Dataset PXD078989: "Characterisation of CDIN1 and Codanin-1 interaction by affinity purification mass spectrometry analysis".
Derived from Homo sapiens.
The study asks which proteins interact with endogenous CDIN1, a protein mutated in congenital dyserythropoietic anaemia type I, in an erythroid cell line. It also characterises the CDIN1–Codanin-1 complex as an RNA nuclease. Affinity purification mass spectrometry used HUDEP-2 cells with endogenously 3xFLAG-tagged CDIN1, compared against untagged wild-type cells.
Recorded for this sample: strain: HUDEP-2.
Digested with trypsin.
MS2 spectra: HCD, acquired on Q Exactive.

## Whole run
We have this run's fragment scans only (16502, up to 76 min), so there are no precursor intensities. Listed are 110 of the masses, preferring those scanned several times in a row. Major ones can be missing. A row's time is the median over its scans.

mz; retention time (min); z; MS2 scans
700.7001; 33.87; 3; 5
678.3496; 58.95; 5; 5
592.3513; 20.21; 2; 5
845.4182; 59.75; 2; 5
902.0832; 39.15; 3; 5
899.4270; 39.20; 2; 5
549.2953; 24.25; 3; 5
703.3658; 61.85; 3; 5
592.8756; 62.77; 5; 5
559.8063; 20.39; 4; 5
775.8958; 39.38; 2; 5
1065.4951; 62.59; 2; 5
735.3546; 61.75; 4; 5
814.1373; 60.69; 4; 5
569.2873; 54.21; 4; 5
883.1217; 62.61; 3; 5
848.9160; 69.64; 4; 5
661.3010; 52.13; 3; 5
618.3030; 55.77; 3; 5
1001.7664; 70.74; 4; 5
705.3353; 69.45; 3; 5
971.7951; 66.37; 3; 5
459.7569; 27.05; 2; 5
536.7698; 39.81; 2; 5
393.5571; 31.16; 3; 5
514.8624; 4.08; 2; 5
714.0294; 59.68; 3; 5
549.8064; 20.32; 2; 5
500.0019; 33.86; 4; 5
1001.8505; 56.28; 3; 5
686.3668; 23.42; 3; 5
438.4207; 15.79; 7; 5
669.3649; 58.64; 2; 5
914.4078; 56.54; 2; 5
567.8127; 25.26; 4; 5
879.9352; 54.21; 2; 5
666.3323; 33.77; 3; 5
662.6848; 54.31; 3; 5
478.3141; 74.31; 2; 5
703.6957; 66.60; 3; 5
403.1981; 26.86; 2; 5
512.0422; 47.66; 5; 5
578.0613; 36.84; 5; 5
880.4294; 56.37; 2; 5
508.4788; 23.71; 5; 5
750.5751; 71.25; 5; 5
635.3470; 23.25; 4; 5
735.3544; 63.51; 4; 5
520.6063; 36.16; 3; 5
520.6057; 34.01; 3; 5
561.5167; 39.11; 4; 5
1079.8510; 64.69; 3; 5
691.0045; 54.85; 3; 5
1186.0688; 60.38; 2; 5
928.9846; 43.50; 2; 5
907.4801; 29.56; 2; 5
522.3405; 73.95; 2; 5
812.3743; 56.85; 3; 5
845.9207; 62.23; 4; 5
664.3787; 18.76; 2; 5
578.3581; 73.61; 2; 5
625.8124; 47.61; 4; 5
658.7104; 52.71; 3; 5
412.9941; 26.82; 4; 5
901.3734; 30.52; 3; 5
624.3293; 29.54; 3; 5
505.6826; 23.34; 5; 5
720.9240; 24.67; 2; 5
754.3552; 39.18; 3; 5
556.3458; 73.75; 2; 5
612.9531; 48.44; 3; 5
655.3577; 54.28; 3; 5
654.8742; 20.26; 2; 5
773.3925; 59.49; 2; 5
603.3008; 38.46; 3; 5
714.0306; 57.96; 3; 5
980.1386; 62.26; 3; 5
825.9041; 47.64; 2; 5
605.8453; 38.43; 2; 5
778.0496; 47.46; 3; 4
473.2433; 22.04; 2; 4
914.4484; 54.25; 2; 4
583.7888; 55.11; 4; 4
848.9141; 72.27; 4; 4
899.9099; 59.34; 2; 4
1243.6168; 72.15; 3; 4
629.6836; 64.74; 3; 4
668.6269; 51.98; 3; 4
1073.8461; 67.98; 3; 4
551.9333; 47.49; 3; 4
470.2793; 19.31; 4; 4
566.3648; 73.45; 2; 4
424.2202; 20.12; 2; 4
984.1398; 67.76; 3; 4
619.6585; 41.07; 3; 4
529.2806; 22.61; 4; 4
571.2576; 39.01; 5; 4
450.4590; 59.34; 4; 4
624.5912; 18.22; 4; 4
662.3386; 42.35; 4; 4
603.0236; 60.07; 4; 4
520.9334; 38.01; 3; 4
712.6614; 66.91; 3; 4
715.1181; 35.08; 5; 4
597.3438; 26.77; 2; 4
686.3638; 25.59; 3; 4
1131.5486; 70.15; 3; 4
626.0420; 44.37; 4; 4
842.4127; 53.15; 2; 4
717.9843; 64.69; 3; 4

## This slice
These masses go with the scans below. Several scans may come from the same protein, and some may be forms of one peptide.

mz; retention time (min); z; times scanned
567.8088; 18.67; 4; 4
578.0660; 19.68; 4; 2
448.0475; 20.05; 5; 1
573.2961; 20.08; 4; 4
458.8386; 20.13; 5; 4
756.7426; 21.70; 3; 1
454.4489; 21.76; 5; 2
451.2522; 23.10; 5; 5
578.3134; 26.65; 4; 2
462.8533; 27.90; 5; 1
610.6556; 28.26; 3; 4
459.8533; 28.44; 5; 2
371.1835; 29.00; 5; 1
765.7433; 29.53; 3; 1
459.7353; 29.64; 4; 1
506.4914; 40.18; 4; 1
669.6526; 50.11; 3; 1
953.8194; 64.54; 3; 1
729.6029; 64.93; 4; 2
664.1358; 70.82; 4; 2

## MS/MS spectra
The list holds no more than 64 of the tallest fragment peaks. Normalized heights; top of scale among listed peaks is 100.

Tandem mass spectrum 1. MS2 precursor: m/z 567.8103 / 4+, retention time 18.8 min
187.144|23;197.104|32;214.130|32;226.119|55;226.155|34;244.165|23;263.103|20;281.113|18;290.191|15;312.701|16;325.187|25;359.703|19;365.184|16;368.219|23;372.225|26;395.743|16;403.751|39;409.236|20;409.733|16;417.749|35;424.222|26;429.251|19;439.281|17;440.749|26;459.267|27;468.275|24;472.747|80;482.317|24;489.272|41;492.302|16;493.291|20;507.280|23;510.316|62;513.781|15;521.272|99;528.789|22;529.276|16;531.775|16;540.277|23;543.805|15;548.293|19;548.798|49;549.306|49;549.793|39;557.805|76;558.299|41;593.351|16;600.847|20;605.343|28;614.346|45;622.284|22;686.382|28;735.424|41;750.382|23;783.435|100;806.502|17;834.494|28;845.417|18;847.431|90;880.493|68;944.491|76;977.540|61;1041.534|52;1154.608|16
Proposed peptides: no confident match

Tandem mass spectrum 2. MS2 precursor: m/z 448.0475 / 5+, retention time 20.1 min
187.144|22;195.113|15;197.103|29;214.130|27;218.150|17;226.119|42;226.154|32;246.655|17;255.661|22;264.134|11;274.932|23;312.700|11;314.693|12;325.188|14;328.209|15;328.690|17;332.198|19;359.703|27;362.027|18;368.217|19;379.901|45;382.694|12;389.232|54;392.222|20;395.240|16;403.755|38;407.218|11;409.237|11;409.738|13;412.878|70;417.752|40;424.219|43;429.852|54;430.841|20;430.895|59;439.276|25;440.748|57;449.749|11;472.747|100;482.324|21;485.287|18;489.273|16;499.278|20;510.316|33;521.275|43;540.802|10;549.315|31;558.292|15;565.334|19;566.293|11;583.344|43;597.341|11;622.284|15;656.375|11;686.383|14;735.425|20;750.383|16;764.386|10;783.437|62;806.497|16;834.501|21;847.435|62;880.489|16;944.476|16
Proposed peptides: {"GRPKAPQVYTIPPPKEQMAK": 0.90}
Interpreted peaks:
| m/z | ion |
|---|---|
| 197.103 | b2-17 |
| 214.130 | b2 |
| 218.150 | y2 |
| 246.655 | b5-18^2+ |
| 255.661 | b5^2+ |
| 325.188 | int. PQV |
| 359.703 | b7-17^2+ |
| 368.217 | b7^2+ |
| 407.218 | y7-18^2+ |
| 409.237 | b8-17^2+ |
| 417.752 | b8^2+ |
| 439.276 | b4 |
| 499.278 | b9^2+ |
| 510.316 | b5 |
| 540.802 | b10-18^2+ |
| 597.341 | b11-18^2+ |
| 735.425 | b7 |
| 806.497 | a8 |
| 834.501 | b8 |
| 880.489 | b16^2+ |

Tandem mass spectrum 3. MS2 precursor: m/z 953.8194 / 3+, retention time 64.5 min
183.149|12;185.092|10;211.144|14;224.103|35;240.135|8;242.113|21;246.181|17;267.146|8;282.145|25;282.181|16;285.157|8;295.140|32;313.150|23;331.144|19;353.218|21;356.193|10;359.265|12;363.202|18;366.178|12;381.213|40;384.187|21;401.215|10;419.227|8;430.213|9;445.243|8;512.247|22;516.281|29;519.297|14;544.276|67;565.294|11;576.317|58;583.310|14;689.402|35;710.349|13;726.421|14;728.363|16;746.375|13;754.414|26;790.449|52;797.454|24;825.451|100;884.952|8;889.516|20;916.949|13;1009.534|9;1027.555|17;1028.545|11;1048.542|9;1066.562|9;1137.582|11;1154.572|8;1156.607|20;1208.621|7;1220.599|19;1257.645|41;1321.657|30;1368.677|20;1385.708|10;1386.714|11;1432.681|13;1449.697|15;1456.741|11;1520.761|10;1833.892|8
Proposed peptides: {"TTPPSVYPLAPGSAAQTN[-17.0265]SM[+15.9949]VTLGC[+57.0215]LVK": 0.70}
Interpreted peaks:
| m/z | ion |
|---|---|
| 185.092 | b2-18 |
| 224.103 | int. PGS-18 |
| 242.113 | int. PGS |
| 246.181 | y2 |
| 282.145 | b3-18 |
| 282.181 | int. PLA |
| 313.150 | int. APGS |
| 331.144 | int. LGC[+57.0215] |
| 359.265 | y3 |
| 381.213 | int. PPSV |
| 384.187 | int. PGSAA |
| 430.213 | int. GC[+57.0215]LV |
| 445.243 | int. YPLA |
| 512.247 | int. PGSAAQ |
| 519.297 | y4 |
| 544.276 | int. PPSVY |
| 565.294 | b6-18 |
| 576.317 | y5 |
| 583.310 | b6 |
| 689.402 | y6 |
| 728.363 | b7-18 |
| 746.375 | b7 |
| 790.449 | y7 |
| 884.952 | y18-64^2+ |
| 889.516 | y8 |
| 916.949 | y18^2+ |
| 1009.534 | b10-18 |
| 1027.555 | b10 |
| 1048.542 | y21-18^2+ |
| 1156.607 | y11-64 |
| 1220.599 | y11 |
| 1257.645 | y12-64 |
| 1321.657 | y12 |
| 1385.708 | y13-64 |
| 1386.714 | y13-64 M+1 |
| 1432.681 | y13-17 |
| 1449.697 | y13 |
| 1456.741 | y14-64 |
| 1520.761 | y14 |

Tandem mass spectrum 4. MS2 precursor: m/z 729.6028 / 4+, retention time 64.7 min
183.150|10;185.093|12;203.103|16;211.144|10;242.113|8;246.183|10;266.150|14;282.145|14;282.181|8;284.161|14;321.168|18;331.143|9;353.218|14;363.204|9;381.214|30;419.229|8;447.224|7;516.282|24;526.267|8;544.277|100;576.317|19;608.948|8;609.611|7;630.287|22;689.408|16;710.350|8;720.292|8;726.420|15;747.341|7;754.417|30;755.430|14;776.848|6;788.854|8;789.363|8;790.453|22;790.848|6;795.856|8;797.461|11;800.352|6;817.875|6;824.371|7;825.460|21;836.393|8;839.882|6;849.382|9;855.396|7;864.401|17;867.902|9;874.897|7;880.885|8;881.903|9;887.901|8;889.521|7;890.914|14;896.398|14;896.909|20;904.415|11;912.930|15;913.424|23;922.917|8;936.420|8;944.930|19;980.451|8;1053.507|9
Proposed peptides: {"TTPPSVYPLAPGC[+57.0215]GDT[+79.9663]TGSSVTLGC[+57.0215]LVK": 0.25, "TTPPSVYPLAPGC[+57.0215]GDTT[+79.9663]GSSVTLGC[+57.0215]LVK": 0.20, "TTPPSVYPLAPGC[+57.0215]GDTTGS[+79.9663]SVTLGC[+57.0215]LVK": 0.10, "TTPPSVY[+79.9663]PLAPGC[+57.0215]GDTTGSSVTLGC[+57.0215]LVK": 0.10}
Interpreted peaks for the leading candidate:
| m/z | ion |
|---|---|
| 185.093 | b2-18 |
| 203.103 | b2 |
| 246.183 | y2 |
| 282.145 | b3-18 |
| 576.317 | y5 |
| 689.408 | y6 |
| 710.350 | y14-98^2+ |
| 790.453 | y7 |
| 889.521 | y8 |
| 896.398 | y17^2+ |
| 936.420 | y18-17^2+ |
| 944.930 | y18^2+ |
| 980.451 | y19^2+ |

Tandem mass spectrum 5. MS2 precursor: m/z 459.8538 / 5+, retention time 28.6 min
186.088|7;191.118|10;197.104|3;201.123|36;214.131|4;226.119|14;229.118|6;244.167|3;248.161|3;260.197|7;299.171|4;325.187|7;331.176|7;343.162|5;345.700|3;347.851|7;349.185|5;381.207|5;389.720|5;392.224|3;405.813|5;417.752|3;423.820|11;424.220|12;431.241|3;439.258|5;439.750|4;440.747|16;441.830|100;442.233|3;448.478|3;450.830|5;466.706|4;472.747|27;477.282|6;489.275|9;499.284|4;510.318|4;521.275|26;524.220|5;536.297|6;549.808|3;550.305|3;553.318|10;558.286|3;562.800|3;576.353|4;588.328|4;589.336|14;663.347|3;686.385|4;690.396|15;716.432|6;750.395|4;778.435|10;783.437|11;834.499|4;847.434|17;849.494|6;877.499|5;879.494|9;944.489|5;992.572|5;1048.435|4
Proposed peptides: {"GRPK[+43.0058]APQVYTIPPPKEQM[+15.9949]AK": 0.35}
Interpreted peaks:
| m/z | ion |
|---|---|
| 197.104 | b2-17 |
| 201.123 | y2-17 |
| 214.131 | b2 |
| 325.187 | int. PQV |
| 347.851 | y9^3+ |
| 381.207 | b10^3+ |
| 389.720 | b7^2+ |
| 392.224 | y7-64^2+ |
| 424.220 | y7^2+ |
| 439.258 | b8^2+ |
| 440.747 | y8-64^2+ |
| 472.747 | y8^2+ |
| 489.275 | y9-64^2+ |
| 521.275 | y9^2+ |
| 536.297 | b5-17 |
| 553.318 | b5 |
| 558.286 | y5-64 |
| 562.800 | b10-17^2+ |
| 686.385 | y6-64 |
| 778.435 | b7 |
| 783.437 | y7-64 |
| 847.434 | y7 |
| 877.499 | b8 |
| 944.489 | y8 |

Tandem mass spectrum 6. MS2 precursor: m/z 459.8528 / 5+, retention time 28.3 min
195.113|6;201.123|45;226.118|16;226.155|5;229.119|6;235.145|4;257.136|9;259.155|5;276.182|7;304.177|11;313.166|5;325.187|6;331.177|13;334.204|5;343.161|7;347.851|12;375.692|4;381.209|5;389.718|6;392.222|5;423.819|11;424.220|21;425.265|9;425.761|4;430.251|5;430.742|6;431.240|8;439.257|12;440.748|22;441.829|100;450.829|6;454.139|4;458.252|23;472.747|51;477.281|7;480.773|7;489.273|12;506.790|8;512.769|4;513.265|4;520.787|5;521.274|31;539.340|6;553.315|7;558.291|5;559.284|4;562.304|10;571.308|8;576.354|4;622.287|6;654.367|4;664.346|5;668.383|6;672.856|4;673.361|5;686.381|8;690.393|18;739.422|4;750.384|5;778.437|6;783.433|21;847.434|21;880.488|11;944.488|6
Proposed peptides: {"[+43.0058]-GRPKAPQVYTIPPPKEQM[+15.9949]AK": 0.75, "GRPK[+43.0058]APQVYTIPPPKEQM[+15.9949]AK": 0.05}
Interpreted peaks for the leading candidate:
| m/z | ion |
|---|---|
| 201.123 | y2-17 |
| 257.136 | b2 |
| 325.187 | int. PQV |
| 347.851 | y9^3+ |
| 375.692 | y6^2+ |
| 381.209 | b10^3+ |
| 389.718 | b7^2+ |
| 392.222 | y7-64^2+ |
| 424.220 | y7^2+ |
| 430.251 | b8-18^2+ |
| 430.742 | b8-17^2+ |
| 439.257 | b8^2+ |
| 440.748 | y8-64^2+ |
| 472.747 | y8^2+ |
| 489.273 | y9-64^2+ |
| 512.769 | y9-17^2+ |
| 520.787 | b9^2+ |
| 521.274 | y9^2+ |
| 553.315 | b5 |
| 558.291 | y5-64 |
| 562.304 | b10-18^2+ |
| 571.308 | b10^2+ |
| 622.287 | y5 |
| 686.381 | y6-64 |
| 750.384 | y6 |
| 778.437 | b7 |
| 783.433 | y7-64 |
| 847.434 | y7 |
| 880.488 | y8-64 |
| 944.488 | y8 |

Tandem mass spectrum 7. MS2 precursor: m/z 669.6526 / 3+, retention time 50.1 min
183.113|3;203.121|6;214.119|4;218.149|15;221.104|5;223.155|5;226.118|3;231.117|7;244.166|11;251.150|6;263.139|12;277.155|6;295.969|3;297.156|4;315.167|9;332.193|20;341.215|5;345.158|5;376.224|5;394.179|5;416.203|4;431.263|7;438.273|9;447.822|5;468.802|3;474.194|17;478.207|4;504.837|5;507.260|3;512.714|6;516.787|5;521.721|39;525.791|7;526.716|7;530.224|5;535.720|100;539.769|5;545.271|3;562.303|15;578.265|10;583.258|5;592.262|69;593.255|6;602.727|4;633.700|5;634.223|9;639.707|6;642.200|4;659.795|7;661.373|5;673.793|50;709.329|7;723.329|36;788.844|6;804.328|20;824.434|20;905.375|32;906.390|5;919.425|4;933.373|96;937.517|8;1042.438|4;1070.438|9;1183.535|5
Proposed peptides: {"DRSDC[+57.0215]LGEHLYVMVNAK": 0.99}
From: Methylosome subunit pICln (CLNS1A, P54105)
Interpreted peaks:
| m/z | ion |
|---|---|
| 203.121 | int. VM-28 |
| 214.119 | int. VN |
| 218.149 | y2 |
| 223.155 | int. HL-28 |
| 231.117 | int. VM |
| 251.150 | int. HL |
| 263.139 | int. YV |
| 277.155 | int. LY |
| 315.167 | y3-17 |
| 332.193 | y3 |
| 345.158 | int. MVN |
| 376.224 | int. LYV |
| 394.179 | int. YVM |
| 431.263 | y4 |
| 474.194 | b4 |
| 507.260 | int. LYVM |
| 526.716 | b9-18^2+ |
| 535.720 | b9^2+ |
| 545.271 | y5-17 |
| 562.303 | y5 |
| 583.258 | b10-18^2+ |
| 592.262 | b10^2+ |
| 634.223 | b5 |
| 661.373 | y6 |
| 673.793 | b11^2+ |
| 723.329 | b12^2+ |
| 788.844 | b13^2+ |
| 804.328 | b7 |
| 824.434 | y7 |
| 905.375 | a8 |
| 933.373 | b8 |
| 937.517 | y8 |
| 1042.438 | a9 |
| 1070.438 | b9 |

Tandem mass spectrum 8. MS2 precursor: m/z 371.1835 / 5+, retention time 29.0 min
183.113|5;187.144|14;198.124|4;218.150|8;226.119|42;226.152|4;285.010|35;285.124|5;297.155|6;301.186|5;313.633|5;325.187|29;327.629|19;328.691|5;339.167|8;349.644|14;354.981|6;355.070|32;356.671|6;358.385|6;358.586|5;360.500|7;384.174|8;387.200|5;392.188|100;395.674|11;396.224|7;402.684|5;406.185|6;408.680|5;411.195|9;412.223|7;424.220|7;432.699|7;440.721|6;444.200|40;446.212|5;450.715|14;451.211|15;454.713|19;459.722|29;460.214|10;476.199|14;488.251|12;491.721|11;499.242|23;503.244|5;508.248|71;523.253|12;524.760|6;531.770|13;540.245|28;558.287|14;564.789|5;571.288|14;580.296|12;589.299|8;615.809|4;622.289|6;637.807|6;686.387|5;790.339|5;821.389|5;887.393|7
Proposed peptides: not identified

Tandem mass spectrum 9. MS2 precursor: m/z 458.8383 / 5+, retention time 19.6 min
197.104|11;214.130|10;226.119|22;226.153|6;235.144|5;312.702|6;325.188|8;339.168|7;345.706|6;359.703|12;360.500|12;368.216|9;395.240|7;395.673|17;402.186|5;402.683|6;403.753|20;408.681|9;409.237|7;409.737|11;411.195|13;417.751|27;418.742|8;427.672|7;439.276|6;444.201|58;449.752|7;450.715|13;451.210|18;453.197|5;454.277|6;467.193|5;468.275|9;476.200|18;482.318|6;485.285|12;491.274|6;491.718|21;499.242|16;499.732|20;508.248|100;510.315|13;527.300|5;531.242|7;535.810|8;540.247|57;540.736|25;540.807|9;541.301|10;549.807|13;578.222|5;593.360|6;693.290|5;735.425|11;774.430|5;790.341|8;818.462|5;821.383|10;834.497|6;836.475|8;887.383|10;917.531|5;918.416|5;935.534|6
Proposed peptides: {"GRPKAPQVYTIPPPKEQM[+15.9949]AK with a calcium ion in place of two protons (+37.947 Da); the site is not settled": 0.35}
Interpreted peaks:
| m/z | ion |
|---|---|
| 197.104 | b2-17 |
| 214.130 | b2 |
| 325.188 | int. PQV |
| 359.703 | b7-17^2+ |
| 360.500 | y9^3+ |
| 368.216 | b7^2+ |
| 409.237 | b8-17^2+ |
| 417.751 | b8^2+ |
| 439.276 | b4 |
| 482.318 | a5 |
| 491.718 | y8^2+ |
| 508.248 | y9-64^2+ |
| 510.315 | b5 |
| 531.242 | y9-18^2+ |
| 540.247 | y9^2+ |
| 549.807 | b10^2+ |
| 735.425 | b7 |
| 821.383 | y7-64 |
| 834.497 | b8 |

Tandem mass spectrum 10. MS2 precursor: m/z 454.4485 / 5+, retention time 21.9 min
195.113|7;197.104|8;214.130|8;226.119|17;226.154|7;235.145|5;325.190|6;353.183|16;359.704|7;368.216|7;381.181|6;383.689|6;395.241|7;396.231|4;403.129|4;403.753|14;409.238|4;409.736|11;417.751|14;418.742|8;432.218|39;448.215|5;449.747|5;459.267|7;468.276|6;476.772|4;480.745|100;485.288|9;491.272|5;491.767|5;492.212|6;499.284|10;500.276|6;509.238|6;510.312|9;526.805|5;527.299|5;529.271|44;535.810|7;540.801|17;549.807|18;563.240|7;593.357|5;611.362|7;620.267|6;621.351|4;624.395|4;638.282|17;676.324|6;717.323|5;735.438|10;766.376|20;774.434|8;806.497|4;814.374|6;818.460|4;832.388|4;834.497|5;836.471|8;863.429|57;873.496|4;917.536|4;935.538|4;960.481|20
Against scan 2, the neutral mass is about 32.00 Da heavier. The peaks in common include that scan's b2, b5, b7^2+, b8, b8^2+ and b9^2+.
Proposed peptides: {"GRPKAPQVYTIPPPKEQM[+31.9898]AK": 0.85}
Interpreted peaks:
| m/z | ion |
|---|---|
| 195.113 | int. PP |
| 197.104 | b2-17 |
| 214.130 | b2 |
| 226.119 | int. PQ |
| 226.154 | int. PK |
| 325.190 | int. PQV |
| 353.183 | y9^3+ |
| 359.704 | b7-17^2+ |
| 368.216 | b7^2+ |
| 381.181 | y3 |
| 383.689 | y6^2+ |
| 409.238 | b8-17^2+ |
| 417.751 | b8^2+ |
| 432.218 | y7^2+ |
| 480.745 | y8^2+ |
| 492.212 | y4-17 |
| 499.284 | b9^2+ |
| 509.238 | y4 |
| 510.312 | b5 |
| 529.271 | y9^2+ |
| 540.801 | b10-18^2+ |
| 549.807 | b10^2+ |
| 620.267 | y5-18 |
| 638.282 | y5 |
| 717.323 | int. PKEQM[+31.9898]A |
| 766.376 | y6 |
| 806.497 | a8 |
| 834.497 | b8 |
| 863.429 | y7 |
| 960.481 | y8 |

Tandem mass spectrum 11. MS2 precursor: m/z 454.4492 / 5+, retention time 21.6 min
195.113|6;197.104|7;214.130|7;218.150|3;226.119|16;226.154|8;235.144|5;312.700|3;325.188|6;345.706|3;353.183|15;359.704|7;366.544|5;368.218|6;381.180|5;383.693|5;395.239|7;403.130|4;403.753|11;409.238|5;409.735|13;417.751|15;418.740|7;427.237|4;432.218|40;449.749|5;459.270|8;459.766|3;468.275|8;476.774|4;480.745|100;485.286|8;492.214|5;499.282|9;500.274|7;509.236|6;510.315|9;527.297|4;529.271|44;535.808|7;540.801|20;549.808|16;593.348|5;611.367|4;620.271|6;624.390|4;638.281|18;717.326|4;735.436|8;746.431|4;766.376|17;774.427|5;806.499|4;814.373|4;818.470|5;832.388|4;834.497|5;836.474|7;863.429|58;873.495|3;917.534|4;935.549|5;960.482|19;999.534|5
Same precursor as scan 10 and at about the same time. The peaks in common include scan 10's y6, y6^2+, y7, y7^2+, y8, y8^2+, y9^2+ and y9^3+.
Proposed peptides: {"GRPKAPQVYTIPPPKEQM[+31.9898]AK": 0.85}
Interpreted peaks:
| m/z | ion |
|---|---|
| 195.113 | int. PP |
| 197.104 | b2-17 |
| 214.130 | b2 |
| 218.150 | y2 |
| 226.119 | int. PQ |
| 226.154 | int. PK |
| 325.188 | int. PQV |
| 353.183 | y9^3+ |
| 359.704 | b7-17^2+ |
| 368.218 | b7^2+ |
| 381.180 | y3 |
| 383.693 | y6^2+ |
| 409.238 | b8-17^2+ |
| 417.751 | b8^2+ |
| 432.218 | y7^2+ |
| 480.745 | y8^2+ |
| 492.214 | y4-17 |
| 499.282 | b9^2+ |
| 509.236 | y4 |
| 510.315 | b5 |
| 529.271 | y9^2+ |
| 540.801 | b10-18^2+ |
| 549.808 | b10^2+ |
| 620.271 | y5-18 |
| 638.281 | y5 |
| 717.326 | int. PKEQM[+31.9898]A |
| 766.376 | y6 |
| 806.499 | a8 |
| 834.497 | b8 |
| 863.429 | y7 |
| 960.482 | y8 |

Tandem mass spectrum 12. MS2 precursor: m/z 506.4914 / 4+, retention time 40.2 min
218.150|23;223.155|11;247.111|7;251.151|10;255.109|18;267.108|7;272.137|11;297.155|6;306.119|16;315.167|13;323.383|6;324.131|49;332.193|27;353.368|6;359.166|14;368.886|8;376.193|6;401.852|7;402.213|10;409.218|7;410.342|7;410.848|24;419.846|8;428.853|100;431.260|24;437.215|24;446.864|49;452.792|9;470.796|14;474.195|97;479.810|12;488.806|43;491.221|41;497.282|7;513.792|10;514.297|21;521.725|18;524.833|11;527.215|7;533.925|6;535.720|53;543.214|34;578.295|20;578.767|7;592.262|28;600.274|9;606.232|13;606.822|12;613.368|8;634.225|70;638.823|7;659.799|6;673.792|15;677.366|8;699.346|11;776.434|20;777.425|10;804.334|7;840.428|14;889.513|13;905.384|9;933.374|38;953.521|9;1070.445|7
Relative to scan 7, the neutral mass is about 16.00 Da heavier. The peaks in common include scan 7's b8, b9, b9^2+, b10^2+, b11^2+, y2, y3 and y4. Shifted by that mass: scan 7's y5 to 578.295, y6 to 677.366, y7 to 840.428, y8 to 953.521.
Proposed peptides: {"DRSDC[+57.0215]LGEHLYVM[+15.9949]VNAK": 0.99}
From: Methylosome subunit pICln (CLNS1A, P54105)
Interpreted peaks:
| m/z | ion |
|---|---|
| 218.150 | y2 |
| 223.155 | int. HL-28 |
| 247.111 | int. VM[+15.9949] |
| 251.151 | int. HL |
| 255.109 | b2-17 |
| 267.108 | int. EH |
| 272.137 | b2 |
| 306.119 | int. GEH-18 |
| 315.167 | y3-17 |
| 324.131 | int. GEH |
| 332.193 | y3 |
| 359.166 | b3 |
| 431.260 | y4 |
| 437.215 | int. LGEH |
| 474.195 | b4 |
| 514.297 | y5-64 |
| 535.720 | b9^2+ |
| 578.295 | y5 |
| 592.262 | b10^2+ |
| 606.232 | a5 |
| 606.822 | y11-64^2+ |
| 613.368 | y6-64 |
| 634.225 | b5 |
| 638.823 | y11^2+ |
| 673.792 | b11^2+ |
| 677.366 | y6 |
| 776.434 | y7-64 |
| 804.334 | b7 |
| 840.428 | y7 |
| 889.513 | y8-64 |
| 905.384 | a8 |
| 933.374 | b8 |
| 953.521 | y8 |
| 1070.445 | b9 |

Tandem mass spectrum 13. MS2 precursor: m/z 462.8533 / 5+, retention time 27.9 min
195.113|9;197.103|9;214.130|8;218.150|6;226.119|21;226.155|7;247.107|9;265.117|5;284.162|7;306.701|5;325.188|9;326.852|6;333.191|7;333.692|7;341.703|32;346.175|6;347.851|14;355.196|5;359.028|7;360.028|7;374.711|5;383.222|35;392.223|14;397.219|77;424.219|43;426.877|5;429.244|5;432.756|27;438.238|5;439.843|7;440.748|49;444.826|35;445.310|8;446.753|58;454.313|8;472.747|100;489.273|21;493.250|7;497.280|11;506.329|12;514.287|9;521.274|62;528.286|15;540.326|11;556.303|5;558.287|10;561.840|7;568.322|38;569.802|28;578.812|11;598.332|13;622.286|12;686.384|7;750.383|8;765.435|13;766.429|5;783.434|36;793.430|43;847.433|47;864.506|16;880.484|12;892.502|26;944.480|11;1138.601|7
Proposed peptides: {"GRPK[+58.0055]APQVYTIPPPKEQM[+15.9949]AK": 0.70}
Interpreted peaks:
| m/z | ion |
|---|---|
| 195.113 | int. PP |
| 197.103 | b2-17 |
| 214.130 | b2 |
| 218.150 | y2 |
| 226.119 | int. PQ |
| 226.155 | int. PK |
| 247.107 | int. YT-18 |
| 265.117 | int. YT |
| 284.162 | int. PK[+58.0055] |
| 325.188 | int. PQV |
| 333.191 | b6^2+ |
| 347.851 | y9^3+ |
| 355.196 | int. PK[+58.0055]A |
| 392.223 | y7-64^2+ |
| 397.219 | b7^2+ |
| 424.219 | y7^2+ |
| 429.244 | y4-64 |
| 438.238 | b8-17^2+ |
| 440.748 | y8-64^2+ |
| 446.753 | b8^2+ |
| 472.747 | y8^2+ |
| 489.273 | y9-64^2+ |
| 493.250 | y4 |
| 497.280 | b4 |
| 521.274 | y9^2+ |
| 528.286 | b9^2+ |
| 540.326 | a5 |
| 558.287 | y5-64 |
| 568.322 | b5 |
| 569.802 | b10-18^2+ |
| 578.812 | b10^2+ |
| 622.286 | y5 |
| 686.384 | y6-64 |
| 750.383 | y6 |
| 765.435 | a7 |
| 783.434 | y7-64 |
| 793.430 | b7 |
| 847.433 | y7 |
| 864.506 | a8 |
| 880.484 | y8-64 |
| 892.502 | b8 |
| 944.480 | y8 |
| 1138.601 | b10-18 |

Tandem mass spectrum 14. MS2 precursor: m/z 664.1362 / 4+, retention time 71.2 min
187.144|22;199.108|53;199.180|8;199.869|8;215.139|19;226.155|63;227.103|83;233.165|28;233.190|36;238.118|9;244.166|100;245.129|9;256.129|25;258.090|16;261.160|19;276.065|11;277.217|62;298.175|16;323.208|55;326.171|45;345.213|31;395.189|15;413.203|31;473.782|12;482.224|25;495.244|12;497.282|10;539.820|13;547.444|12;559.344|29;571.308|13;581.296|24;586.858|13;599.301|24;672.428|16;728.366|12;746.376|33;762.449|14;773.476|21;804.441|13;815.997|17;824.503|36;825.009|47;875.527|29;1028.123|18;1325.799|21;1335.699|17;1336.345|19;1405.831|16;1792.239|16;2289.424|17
Proposed peptides: {"PEVSSVFIFPPKPKDVLTITLTPK": 0.99}
Interpreted peaks:
| m/z | ion |
|---|---|
| 187.144 | int. LT-28 |
| 199.108 | a2 |
| 215.139 | int. LT |
| 226.155 | y2-18 |
| 227.103 | b2 |
| 233.165 | int. FI-28 |
| 244.166 | y2 |
| 245.129 | int. FP |
| 261.160 | int. FI |
| 298.175 | a3 |
| 323.208 | int. PPK |
| 326.171 | b3 |
| 345.213 | y3 |
| 395.189 | b4-18 |
| 413.203 | b4 |
| 482.224 | b5-18 |
| 559.344 | y5 |
| 571.308 | a6 |
| 581.296 | b6-18 |
| 599.301 | b6 |
| 672.428 | y6 |
| 728.366 | b7-18 |
| 746.376 | b7 |
| 773.476 | y7 |
| 815.997 | y15-17^2+ |
| 824.503 | y15^2+ |
| 825.009 | y15^2+ M+1 |
| 1028.123 | y18^2+ |
| 1325.799 | y12 |

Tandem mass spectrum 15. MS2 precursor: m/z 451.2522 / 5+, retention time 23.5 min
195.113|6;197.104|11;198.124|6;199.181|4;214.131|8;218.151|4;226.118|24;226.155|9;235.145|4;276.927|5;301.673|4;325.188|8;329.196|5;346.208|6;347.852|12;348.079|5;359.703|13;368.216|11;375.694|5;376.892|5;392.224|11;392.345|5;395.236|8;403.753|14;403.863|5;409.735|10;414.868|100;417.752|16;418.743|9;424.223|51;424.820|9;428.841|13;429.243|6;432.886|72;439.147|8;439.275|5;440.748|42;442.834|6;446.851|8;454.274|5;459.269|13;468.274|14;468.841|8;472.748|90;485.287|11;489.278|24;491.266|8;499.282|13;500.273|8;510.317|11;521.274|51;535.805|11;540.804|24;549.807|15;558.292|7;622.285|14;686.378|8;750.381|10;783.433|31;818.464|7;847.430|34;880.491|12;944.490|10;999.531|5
Compared with scan 2, this peptide measures about 16.02 Da heavier. Recurring here: scan 2's b2, b4, b5, b7^2+, b8^2+, b9^2+, b16^2+ and y2.
Proposed peptides: {"GRPKAPQVYTIPPPKEQM[+15.9949]AK": 0.99}
Interpreted peaks:
| m/z | ion |
|---|---|
| 195.113 | int. PP |
| 197.104 | b2-17 |
| 198.124 | int. PQ-28 |
| 214.131 | b2 |
| 218.151 | y2 |
| 226.118 | int. PQ |
| 226.155 | int. PK |
| 325.188 | int. PQV |
| 347.852 | y9^3+ |
| 359.703 | b7-17^2+ |
| 368.216 | b7^2+ |
| 375.694 | y6^2+ |
| 392.224 | y7-64^2+ |
| 417.752 | b8^2+ |
| 424.223 | y7^2+ |
| 429.243 | y4-64 |
| 439.275 | b4 |
| 440.748 | y8-64^2+ |
| 472.748 | y8^2+ |
| 489.278 | y9-64^2+ |
| 499.282 | b9^2+ |
| 510.317 | b5 |
| 521.274 | y9^2+ |
| 540.804 | b10-18^2+ |
| 549.807 | b10^2+ |
| 558.292 | y5-64 |
| 622.285 | y5 |
| 750.381 | y6 |
| 783.433 | y7-64 |
| 847.430 | y7 |
| 880.491 | b16^2+ |
| 944.490 | y8 |

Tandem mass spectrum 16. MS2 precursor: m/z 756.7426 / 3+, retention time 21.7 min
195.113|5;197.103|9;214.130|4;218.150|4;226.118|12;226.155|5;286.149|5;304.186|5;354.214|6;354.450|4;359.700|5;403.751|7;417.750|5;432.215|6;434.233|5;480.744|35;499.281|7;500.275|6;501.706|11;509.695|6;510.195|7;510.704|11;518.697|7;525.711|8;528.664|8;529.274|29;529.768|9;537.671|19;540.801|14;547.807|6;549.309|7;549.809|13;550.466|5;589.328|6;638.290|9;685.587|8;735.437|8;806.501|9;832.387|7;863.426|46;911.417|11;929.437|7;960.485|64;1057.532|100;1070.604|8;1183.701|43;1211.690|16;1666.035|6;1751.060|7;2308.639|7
Same neutral mass as scan 10, at another charge and at about the same time. The peaks in common include that scan's b9^2+, b10^2+, y5, y7, y7^2+, y8, y8^2+ and y9^2+.
Proposed peptides: {"GRPKAPQVYTIPPPKEQM[+31.9898]AK": 0.85}
Interpreted peaks:
| m/z | ion |
|---|---|
| 195.113 | int. PP |
| 197.103 | b2-17 |
| 214.130 | b2 |
| 218.150 | y2 |
| 226.118 | int. PQ |
| 226.155 | int. PK |
| 304.186 | b6^2+ |
| 359.700 | b7-17^2+ |
| 417.750 | b8^2+ |
| 432.215 | y7^2+ |
| 480.744 | y8^2+ |
| 499.281 | b9^2+ |
| 529.274 | y9^2+ |
| 540.801 | b10-18^2+ |
| 549.809 | b10^2+ |
| 638.290 | y5 |
| 735.437 | b7 |
| 863.426 | y7 |
| 960.485 | y8 |
| 1057.532 | y9 |
| 1183.701 | a11 |
| 1211.690 | b11 |

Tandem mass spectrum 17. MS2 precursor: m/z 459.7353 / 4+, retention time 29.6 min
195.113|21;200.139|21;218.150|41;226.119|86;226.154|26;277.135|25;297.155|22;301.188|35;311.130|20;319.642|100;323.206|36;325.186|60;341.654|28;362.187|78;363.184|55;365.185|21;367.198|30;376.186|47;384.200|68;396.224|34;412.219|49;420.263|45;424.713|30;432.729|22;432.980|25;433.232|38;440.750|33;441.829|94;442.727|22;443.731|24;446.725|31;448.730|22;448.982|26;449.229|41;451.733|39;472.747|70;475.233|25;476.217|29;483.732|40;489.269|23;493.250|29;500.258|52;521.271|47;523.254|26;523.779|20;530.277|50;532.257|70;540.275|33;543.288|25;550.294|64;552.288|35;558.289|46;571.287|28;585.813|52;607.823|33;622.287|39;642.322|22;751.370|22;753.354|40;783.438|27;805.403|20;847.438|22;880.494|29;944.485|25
Proposed peptides: {"APQVYTIPPPKEQMAK + a potassium ion in place of a proton (+37.956 Da) (site open)": 0.40}
Interpreted peaks:
| m/z | ion |
|---|---|
| 200.139 | y2-18 |
| 218.150 | y2 |
| 297.155 | b3 |
| 396.224 | b4 |
| 483.732 | y8^2+ |
| 523.254 | y9-18^2+ |
| 532.257 | y9^2+ |
| 642.322 | b6-18 |

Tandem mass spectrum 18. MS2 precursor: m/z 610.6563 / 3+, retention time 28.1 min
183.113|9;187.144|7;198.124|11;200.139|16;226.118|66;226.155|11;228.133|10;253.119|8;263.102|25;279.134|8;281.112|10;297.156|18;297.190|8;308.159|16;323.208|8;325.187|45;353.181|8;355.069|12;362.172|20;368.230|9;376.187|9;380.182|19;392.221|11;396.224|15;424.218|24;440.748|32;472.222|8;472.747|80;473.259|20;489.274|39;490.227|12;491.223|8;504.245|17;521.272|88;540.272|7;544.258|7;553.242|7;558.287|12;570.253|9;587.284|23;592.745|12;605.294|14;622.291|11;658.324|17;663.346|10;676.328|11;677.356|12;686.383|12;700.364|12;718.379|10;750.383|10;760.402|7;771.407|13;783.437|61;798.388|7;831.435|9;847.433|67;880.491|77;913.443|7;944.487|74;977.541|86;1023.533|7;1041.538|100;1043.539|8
Proposed peptides: unassigned

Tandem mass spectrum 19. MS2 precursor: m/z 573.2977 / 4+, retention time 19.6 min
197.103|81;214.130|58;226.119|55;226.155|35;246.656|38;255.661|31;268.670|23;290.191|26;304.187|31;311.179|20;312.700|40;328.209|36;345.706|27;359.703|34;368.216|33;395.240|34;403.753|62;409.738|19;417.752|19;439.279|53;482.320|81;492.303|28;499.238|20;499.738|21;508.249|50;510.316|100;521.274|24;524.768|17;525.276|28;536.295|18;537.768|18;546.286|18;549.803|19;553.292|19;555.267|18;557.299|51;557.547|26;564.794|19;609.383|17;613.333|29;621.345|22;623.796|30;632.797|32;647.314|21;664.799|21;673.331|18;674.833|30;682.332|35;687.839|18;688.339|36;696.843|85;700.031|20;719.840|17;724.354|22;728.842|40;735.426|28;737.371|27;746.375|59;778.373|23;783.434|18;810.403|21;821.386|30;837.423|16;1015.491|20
Proposed peptides: {"GRPKAPQVYTIPPPKEQM[+15.9949]AK + a calcium ion in place of two protons (+37.947 Da) (site open)": 0.40}
Interpreted peaks:
| m/z | ion |
|---|---|
| 197.103 | b2-17 |
| 214.130 | b2 |
| 246.656 | b5-18^2+ |
| 255.661 | b5^2+ |
| 304.187 | b6^2+ |
| 311.179 | b3 |
| 359.703 | b7-17^2+ |
| 368.216 | b7^2+ |
| 417.752 | b8^2+ |
| 439.279 | b4 |
| 482.320 | a5 |
| 492.303 | b5-18 |
| 510.316 | b5 |
| 549.803 | b10^2+ |
| 557.299 | parent-64^4+ |
| 557.547 | parent-64^4+ M+1 |
| 647.314 | y11^2+ |
| 696.843 | y12-64^2+ |
| 719.840 | y12-18^2+ |
| 728.842 | y12^2+ |
| 735.426 | b7 |
| 746.375 | y13-64^2+ |
| 778.373 | y13^2+ |
| 821.386 | y7-64 |
| 1015.491 | y9-64 |

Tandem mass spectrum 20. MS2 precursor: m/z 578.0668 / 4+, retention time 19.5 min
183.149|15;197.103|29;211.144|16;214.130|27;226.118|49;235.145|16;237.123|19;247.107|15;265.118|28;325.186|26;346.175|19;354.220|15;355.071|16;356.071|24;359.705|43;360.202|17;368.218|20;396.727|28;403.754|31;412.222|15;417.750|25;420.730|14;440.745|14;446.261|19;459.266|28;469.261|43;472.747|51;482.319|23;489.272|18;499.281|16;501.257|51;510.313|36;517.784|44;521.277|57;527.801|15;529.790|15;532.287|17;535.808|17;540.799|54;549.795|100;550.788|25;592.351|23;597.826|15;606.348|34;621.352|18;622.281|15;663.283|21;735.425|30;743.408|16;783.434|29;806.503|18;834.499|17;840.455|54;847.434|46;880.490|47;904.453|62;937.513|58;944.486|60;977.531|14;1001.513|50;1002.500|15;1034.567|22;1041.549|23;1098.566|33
Relative to scan 15, this peptide measures about 57.01 Da heavier. Recurring here: that scan's b2, b5, b7^2+, b8^2+, b9^2+ and y5. Shifted by that mass, divided by the ion's charge: that scan's y7 to 904.453, y8 to 1001.513, y8^2+ to 501.257.
Proposed peptides: {"GRPKAPQVYTIPPPK[+57.0215]EQM[+15.9949]AK": 0.60}
Interpreted peaks:
| m/z | ion |
|---|---|
| 197.103 | b2-17 |
| 214.130 | b2 |
| 325.186 | int. PQV |
| 359.705 | b7-17^2+ |
| 368.218 | b7^2+ |
| 412.222 | int. PK[+57.0215]E |
| 417.750 | b8^2+ |
| 469.261 | y8-64^2+ |
| 482.319 | a5 |
| 499.281 | b9^2+ |
| 501.257 | y8^2+ |
| 510.313 | b5 |
| 540.799 | b10-18^2+ |
| 597.826 | b11-17^2+ |
| 606.348 | b11^2+ |
| 622.281 | y5 |
| 735.425 | b7 |
| 743.408 | b14-17^2+ |
| 806.503 | a8 |
| 834.499 | b8 |
| 840.455 | y7-64 |
| 904.453 | y7 |
| 937.513 | y8-64 |
| 1001.513 | y8 |
| 1034.567 | y9-64 |
| 1098.566 | y9 |

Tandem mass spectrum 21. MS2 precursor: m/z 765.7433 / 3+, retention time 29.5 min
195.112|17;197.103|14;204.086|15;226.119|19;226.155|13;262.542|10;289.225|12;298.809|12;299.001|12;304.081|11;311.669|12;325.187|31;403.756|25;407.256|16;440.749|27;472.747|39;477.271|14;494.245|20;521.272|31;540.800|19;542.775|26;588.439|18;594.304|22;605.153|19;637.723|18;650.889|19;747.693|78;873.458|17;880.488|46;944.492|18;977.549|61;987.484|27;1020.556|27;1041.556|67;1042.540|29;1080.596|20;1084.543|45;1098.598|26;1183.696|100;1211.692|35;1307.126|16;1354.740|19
Proposed peptides: {"GRPKAPQVYTIPPPKEQM[+15.9949]AK[+43.0058]": 0.25, "GRPKAPQVYTIPPPK[+43.0058]EQM[+15.9949]AK": 0.10}
Interpreted peaks for the leading candidate:
| m/z | ion |
|---|---|
| 197.103 | b2-17 |
| 325.187 | int. PQV |
| 477.271 | int. VYTI |
| 494.245 | y8^2+ |
| 540.800 | b10-18^2+ |
| 542.775 | y9^2+ |
| 880.488 | b16^2+ |
| 987.484 | y8 |
| 1041.556 | y18^2+ |
| 1080.596 | b10-18 |
| 1084.543 | y9 |
| 1098.598 | b10 |
| 1183.696 | a11 |
| 1211.692 | b11 |

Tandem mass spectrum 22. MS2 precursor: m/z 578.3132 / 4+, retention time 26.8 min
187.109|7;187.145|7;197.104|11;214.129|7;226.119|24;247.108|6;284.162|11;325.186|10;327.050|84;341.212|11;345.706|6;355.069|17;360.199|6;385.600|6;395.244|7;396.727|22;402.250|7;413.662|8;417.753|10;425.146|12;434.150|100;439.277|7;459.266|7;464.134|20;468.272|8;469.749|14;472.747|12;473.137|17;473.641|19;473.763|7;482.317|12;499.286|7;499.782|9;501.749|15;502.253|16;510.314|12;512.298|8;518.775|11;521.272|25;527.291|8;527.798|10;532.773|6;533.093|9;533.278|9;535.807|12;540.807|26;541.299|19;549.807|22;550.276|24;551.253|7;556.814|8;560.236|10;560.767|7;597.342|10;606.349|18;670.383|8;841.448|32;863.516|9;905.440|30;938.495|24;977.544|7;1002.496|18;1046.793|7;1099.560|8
Proposed peptides: {"GRPKAPQVYTIPPPK[+58.0055]EQM[+15.9949]AK": 0.20, "GRPKAPQVYTIPPPKEQM[+15.9949]AK[+58.0055]": 0.15}
Interpreted peaks for the leading candidate:
| m/z | ion |
|---|---|
| 197.104 | b2-17 |
| 214.129 | b2 |
| 325.186 | int. PQV |
| 417.753 | b8^2+ |
| 439.277 | b4 |
| 469.749 | y8-64^2+ |
| 482.317 | a5 |
| 499.286 | b9^2+ |
| 501.749 | y8^2+ |
| 502.253 | y8^2+ M+1 |
| 510.314 | b5 |
| 540.807 | b10-18^2+ |
| 541.299 | b10-17^2+ |
| 549.807 | b10^2+ |
| 550.276 | y9^2+ |
| 597.342 | b11-18^2+ |
| 606.349 | b11^2+ |
| 905.440 | y7 |
| 938.495 | y8-64 |
| 1002.496 | y8 |
| 1099.560 | y9 |

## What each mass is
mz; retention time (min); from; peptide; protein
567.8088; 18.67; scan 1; unassigned; -
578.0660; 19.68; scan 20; GRPKAPQVYTIPPPK[+57.0215]EQM[+15.9949]AK (uncertain); -
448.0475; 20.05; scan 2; GRPKAPQVYTIPPPKEQMAK; -
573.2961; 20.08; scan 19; GRPKAPQVYTIPPPKEQM[+15.9949]AK + a calcium ion in place of two protons (+37.947 Da) (site open) (only a guess); -
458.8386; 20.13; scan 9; GRPKAPQVYTIPPPKEQM[+15.9949]AK with a calcium ion in place of two protons (+37.947 Da) (unlocalised) (only a guess); -
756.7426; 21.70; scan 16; GRPKAPQVYTIPPPKEQM[+31.9898]AK; -
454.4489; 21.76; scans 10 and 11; GRPKAPQVYTIPPPKEQM[+31.9898]AK; -
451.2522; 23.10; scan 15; GRPKAPQVYTIPPPKEQM[+15.9949]AK; -
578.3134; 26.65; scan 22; GRPKAPQVYTIPPPK[+58.0055]EQM[+15.9949]AK (only a guess); -
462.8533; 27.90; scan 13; GRPK[+58.0055]APQVYTIPPPKEQM[+15.9949]AK (uncertain); -
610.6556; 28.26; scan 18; unassigned; -
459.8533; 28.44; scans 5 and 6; [+43.0058]-GRPKAPQVYTIPPPKEQM[+15.9949]AK (uncertain); -
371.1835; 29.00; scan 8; unassigned; -
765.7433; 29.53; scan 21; GRPKAPQVYTIPPPKEQM[+15.9949]AK[+43.0058] (only a guess); -
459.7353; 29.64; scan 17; APQVYTIPPPKEQMAK + a potassium ion in place of a proton (+37.956 Da) (site open) (only a guess); -
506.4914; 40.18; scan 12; DRSDC[+57.0215]LGEHLYVM[+15.9949]VNAK; CLNS1A
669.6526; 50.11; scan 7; DRSDC[+57.0215]LGEHLYVMVNAK; CLNS1A
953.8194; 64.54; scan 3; TTPPSVYPLAPGSAAQTN[-17.0265]SM[+15.9949]VTLGC[+57.0215]LVK (uncertain); -
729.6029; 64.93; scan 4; TTPPSVYPLAPGC[+57.0215]GDT[+79.9663]TGSSVTLGC[+57.0215]LVK (only a guess); -
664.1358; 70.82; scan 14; PEVSSVFIFPPKPKDVLTITLTPK; -